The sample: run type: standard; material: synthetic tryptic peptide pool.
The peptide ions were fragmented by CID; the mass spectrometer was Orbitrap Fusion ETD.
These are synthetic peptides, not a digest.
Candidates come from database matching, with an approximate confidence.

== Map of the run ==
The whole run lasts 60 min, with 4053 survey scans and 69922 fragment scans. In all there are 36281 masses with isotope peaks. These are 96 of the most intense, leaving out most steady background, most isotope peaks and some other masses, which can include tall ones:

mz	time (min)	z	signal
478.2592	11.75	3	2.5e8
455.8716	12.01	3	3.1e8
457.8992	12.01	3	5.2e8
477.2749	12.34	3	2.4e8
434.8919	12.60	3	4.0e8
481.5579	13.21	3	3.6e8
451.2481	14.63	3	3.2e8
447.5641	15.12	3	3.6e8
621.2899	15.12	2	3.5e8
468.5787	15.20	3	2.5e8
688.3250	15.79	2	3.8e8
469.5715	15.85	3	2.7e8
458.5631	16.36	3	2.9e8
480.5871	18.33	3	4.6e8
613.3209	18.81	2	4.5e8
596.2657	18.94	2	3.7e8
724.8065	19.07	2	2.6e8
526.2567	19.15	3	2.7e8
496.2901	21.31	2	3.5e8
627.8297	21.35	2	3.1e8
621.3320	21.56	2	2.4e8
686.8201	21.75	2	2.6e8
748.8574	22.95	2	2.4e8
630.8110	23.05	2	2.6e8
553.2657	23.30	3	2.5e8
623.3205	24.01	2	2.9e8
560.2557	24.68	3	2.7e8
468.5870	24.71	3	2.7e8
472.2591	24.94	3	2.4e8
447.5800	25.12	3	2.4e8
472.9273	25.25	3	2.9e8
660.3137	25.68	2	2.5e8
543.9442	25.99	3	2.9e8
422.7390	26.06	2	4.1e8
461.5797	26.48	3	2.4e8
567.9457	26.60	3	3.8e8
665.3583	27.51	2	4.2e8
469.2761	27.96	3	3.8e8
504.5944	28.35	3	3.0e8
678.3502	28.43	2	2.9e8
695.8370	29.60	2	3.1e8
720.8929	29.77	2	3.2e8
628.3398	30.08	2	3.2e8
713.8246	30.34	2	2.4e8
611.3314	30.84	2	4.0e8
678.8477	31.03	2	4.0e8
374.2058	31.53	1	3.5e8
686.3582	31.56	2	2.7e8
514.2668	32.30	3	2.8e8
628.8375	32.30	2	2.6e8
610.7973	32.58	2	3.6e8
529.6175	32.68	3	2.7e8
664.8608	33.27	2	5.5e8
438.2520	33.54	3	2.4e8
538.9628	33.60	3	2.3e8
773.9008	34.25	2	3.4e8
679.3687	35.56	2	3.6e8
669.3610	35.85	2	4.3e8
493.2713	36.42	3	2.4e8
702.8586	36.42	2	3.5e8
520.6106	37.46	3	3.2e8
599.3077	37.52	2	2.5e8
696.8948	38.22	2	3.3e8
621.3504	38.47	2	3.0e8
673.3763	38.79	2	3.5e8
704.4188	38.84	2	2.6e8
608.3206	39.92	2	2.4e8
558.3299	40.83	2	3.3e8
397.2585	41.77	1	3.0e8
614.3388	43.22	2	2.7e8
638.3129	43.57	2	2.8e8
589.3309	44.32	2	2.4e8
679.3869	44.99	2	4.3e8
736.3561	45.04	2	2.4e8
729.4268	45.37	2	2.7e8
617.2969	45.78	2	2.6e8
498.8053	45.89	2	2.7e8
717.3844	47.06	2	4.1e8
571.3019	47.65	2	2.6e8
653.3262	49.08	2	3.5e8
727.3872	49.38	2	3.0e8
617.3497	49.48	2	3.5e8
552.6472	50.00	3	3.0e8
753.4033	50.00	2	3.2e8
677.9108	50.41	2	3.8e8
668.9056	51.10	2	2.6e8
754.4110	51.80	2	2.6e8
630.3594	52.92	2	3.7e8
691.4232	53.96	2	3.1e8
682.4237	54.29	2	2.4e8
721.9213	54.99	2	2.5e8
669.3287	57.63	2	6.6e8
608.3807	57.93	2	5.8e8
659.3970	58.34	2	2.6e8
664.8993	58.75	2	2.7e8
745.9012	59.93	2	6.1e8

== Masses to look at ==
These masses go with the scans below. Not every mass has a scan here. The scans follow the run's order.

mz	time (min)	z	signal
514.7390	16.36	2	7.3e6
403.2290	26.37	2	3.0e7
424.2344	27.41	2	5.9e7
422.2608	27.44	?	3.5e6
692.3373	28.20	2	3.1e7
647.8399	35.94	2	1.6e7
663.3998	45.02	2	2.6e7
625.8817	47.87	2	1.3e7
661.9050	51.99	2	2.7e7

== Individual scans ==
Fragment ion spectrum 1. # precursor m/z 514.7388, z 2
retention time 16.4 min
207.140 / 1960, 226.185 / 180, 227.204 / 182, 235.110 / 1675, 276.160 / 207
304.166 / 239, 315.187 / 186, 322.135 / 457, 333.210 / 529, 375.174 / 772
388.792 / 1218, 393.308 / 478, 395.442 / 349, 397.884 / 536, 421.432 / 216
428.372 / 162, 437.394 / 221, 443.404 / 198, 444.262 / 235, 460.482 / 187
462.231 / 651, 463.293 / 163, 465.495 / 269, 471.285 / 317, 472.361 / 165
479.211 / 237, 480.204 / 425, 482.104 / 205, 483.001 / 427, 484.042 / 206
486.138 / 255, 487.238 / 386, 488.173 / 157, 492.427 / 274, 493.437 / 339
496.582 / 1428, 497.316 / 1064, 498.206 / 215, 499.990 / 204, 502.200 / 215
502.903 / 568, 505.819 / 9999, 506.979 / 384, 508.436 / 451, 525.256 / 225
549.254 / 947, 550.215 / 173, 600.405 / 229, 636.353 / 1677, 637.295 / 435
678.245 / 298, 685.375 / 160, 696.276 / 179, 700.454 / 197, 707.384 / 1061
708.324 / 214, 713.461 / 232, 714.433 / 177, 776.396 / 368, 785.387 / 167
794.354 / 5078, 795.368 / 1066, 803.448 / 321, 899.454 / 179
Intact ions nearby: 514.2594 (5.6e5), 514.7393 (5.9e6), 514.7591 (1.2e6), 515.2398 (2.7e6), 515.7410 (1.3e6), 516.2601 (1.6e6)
Proposed sequence: SFSASSEGTR
How sure: 0.99
Could also be: -
Peak identities:
276.160,y2 +TR
462.231,y4 +EG
549.254,y5 +S
794.354,y8 +SAS
235.110,b2 +SF
322.135,b3 +S
480.204,b5 +AS
696.276,b7 +SE
795.368,y8 iso1

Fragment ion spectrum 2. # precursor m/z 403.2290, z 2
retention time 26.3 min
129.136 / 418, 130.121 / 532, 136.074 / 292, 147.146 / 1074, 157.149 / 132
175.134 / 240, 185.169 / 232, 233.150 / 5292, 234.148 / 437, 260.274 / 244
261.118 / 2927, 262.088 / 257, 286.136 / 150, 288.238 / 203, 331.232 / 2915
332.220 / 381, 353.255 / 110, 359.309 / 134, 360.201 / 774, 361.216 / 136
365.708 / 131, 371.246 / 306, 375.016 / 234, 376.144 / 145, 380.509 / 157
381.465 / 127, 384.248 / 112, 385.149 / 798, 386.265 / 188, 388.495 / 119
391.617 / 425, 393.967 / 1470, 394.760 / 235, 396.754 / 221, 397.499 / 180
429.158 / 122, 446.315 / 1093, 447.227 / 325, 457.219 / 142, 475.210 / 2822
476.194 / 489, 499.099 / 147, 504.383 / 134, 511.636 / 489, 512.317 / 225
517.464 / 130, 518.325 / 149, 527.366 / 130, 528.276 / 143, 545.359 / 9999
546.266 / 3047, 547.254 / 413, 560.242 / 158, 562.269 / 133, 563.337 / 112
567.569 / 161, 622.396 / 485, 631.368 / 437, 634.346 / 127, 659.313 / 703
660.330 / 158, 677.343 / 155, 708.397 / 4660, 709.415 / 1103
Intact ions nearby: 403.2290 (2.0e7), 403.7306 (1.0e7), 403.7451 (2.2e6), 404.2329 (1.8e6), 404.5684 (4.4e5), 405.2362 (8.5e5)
Proposed sequence: PYVDAIK
How sure: 0.95
Could also be: -
Peak identities:
331.232,y3 +AIK
708.397,y6 +YVD
261.118,b2 +PY
360.201,b3 +V
475.210,b4 +D
546.266,b5 +A
457.219,b4-H2O
447.227,a4
286.136,int VDA
136.074,imm. Y

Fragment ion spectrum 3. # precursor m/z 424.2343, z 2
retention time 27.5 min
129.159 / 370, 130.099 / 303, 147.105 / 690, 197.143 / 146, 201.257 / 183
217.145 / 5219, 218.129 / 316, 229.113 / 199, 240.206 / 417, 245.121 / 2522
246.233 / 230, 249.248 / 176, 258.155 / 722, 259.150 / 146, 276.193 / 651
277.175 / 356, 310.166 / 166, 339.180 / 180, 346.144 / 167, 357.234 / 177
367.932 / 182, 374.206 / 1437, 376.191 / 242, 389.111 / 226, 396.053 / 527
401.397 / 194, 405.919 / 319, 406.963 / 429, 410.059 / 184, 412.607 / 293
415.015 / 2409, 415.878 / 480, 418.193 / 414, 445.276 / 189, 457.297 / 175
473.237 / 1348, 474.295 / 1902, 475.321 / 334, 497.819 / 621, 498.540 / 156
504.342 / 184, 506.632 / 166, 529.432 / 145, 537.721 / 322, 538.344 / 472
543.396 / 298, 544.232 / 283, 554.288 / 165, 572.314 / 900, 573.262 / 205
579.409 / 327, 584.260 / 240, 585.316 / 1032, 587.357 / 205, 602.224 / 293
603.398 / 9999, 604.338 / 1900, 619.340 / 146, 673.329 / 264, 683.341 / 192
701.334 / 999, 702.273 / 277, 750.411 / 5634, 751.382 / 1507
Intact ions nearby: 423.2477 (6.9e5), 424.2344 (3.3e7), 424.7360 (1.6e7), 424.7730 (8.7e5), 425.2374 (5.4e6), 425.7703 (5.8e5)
Proposed sequence: PFEVVEK
How sure: 0.99
Could also be: -
Peak identities:
474.295,y4
750.411,y6 +FE
245.121,b2 +PF
473.237,b4 +EV
572.314,b5 +V
701.334,b6 +E
258.155,y2-H2O
585.316,y5-H2O
554.288,b5-H2O
683.341,b6-H2O
376.191,int FEV

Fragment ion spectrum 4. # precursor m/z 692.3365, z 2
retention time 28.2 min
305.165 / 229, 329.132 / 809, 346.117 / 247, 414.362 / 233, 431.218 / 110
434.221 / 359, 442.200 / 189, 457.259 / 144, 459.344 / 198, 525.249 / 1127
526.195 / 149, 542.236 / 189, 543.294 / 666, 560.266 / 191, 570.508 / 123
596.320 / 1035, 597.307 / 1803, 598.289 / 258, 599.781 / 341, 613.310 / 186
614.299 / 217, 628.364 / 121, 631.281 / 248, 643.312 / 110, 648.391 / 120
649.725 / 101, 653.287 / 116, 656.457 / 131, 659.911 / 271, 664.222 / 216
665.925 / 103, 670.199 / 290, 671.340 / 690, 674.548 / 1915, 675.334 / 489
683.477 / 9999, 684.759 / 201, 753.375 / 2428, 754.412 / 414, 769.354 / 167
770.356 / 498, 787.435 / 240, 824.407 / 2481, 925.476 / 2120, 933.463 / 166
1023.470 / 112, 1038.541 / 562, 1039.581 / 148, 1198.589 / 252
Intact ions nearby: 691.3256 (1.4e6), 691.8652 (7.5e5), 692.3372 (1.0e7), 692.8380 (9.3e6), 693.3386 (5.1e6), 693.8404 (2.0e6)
Proposed sequence: QGC[Carbamidomethyl]LTAGVYESAK
How sure: 0.99
Could also be: -
Peak identities:
434.221,y4
597.307,y5 +Y
753.375,y7 +GV
824.407,y8 +A
925.476,y9 +T
1038.541,y10 +L
1198.589,y11 +C[Carbamidomethyl]
599.781,y11²⁺
346.117,b3 +QGC[Carbamidomethyl]
560.266,b5 +LT
631.281,b6 +A
542.236,b5-H2O
769.354,b8-H2O
770.356,b8-NH3

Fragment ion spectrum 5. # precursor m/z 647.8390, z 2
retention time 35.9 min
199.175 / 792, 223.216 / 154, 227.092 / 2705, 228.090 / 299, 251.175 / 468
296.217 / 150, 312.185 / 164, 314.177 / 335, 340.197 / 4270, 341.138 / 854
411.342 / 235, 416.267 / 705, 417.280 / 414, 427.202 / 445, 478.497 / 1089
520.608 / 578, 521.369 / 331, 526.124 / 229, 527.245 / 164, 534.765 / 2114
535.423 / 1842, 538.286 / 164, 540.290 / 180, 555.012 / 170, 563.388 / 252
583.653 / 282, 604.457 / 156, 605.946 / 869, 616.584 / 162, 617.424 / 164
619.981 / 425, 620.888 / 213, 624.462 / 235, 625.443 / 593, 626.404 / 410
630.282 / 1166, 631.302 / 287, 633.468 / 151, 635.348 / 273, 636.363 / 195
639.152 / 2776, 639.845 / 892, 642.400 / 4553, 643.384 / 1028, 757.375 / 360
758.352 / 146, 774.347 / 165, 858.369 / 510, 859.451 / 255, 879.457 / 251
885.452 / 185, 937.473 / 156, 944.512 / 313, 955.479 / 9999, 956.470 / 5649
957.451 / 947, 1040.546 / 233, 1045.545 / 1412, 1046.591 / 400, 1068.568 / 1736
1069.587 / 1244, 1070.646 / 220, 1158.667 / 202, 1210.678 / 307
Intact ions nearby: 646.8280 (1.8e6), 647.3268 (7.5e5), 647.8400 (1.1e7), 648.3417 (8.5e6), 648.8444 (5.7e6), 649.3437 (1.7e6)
Proposed sequence: PELPTDPEGALR
How sure: 0.65
Could also be: -
Peak identities:
416.267,y4
757.375,y7 +DPE
955.479,y9 +PT
1068.568,y10 +L
340.197,b3 +PEL
538.286,b5 +PT
937.473,y9-H2O
312.185,a3
956.470,y9 iso1
1069.587,y10 iso1

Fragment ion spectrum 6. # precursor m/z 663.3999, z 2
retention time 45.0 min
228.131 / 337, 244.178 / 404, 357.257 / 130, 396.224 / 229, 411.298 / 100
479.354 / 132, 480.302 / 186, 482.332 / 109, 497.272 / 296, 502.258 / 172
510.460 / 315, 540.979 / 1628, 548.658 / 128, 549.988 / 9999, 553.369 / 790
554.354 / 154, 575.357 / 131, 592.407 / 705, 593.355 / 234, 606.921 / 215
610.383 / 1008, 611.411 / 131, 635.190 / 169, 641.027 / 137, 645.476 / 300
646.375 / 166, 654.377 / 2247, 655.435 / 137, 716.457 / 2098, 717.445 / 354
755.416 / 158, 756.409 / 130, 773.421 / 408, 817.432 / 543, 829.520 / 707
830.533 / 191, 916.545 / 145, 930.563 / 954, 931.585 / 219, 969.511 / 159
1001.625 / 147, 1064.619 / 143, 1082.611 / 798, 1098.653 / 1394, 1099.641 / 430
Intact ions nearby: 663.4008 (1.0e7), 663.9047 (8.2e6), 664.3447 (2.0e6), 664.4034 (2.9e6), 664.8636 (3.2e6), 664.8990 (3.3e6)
Proposed sequence: LNPATIYPVLPK
How sure: 0.99
Could also be: -
Peak identities:
357.257,y3 +LPK
553.369,y5 +PV
829.520,y7 +IY
930.563,y8 +T
1001.625,y9 +A
1098.653,y10 +P
228.131,b2 +LN
396.224,b4 +PA
497.272,b5 +T
773.421,b7 +IY
1082.611,b10 +PVL
755.416,b7-H2O
756.409,b7-NH3
1064.619,b10-H2O
654.377,prec-H2O²⁺
830.533,y7 iso1
1099.641,y10 iso1

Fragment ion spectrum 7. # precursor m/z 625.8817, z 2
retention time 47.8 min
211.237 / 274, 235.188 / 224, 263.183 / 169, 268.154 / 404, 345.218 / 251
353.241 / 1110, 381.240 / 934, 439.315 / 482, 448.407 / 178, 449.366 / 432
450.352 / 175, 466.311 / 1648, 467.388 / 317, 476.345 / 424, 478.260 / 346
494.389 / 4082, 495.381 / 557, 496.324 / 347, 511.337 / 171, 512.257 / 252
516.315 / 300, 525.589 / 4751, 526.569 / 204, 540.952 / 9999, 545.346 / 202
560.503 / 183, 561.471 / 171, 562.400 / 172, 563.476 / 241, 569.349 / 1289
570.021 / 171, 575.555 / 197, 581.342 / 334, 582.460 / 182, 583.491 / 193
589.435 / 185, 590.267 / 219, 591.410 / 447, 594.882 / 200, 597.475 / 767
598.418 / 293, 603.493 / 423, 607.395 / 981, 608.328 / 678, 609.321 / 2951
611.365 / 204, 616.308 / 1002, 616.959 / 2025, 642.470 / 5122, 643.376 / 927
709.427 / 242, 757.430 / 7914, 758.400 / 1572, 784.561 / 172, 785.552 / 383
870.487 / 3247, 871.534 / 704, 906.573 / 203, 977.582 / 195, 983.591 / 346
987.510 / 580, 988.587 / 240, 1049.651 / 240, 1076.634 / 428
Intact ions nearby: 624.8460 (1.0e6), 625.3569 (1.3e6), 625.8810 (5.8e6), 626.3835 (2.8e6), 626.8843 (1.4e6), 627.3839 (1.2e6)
Proposed sequence: GPLLLDPSLAVR
How sure: 0.99
Could also be: -
Peak identities:
345.218,y3 +AVR
545.346,y5 +SL
757.430,y7 +DP
870.487,y8 +L
983.591,y9 +L
381.240,b4
977.582,b10
1076.634,b11 +V

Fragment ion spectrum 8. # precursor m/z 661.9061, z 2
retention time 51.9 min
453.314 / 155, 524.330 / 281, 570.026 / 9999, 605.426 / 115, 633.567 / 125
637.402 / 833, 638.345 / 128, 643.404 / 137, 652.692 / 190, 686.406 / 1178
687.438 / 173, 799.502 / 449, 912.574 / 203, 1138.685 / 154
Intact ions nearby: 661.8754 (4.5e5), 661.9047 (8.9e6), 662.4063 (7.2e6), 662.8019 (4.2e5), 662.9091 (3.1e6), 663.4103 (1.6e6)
Proposed sequence: LAPELIPSILEK
How sure: 0.90
Could also be: -
Peak identities:
686.406,y6
799.502,y7 +I
912.574,y8 +L
1138.685,y10 +PE
637.402,b6

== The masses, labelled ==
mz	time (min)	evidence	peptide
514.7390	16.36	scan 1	SFSASSEGTR
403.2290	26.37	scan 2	PYVDAIK
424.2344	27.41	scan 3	PFEVVEK
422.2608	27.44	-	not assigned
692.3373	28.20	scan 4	QGC[Carbamidomethyl]LTAGVYESAK
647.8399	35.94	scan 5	PELPTDPEGALR (uncertain)
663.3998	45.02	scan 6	LNPATIYPVLPK
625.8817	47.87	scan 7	GPLLLDPSLAVR
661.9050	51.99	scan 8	LAPELIPSILEK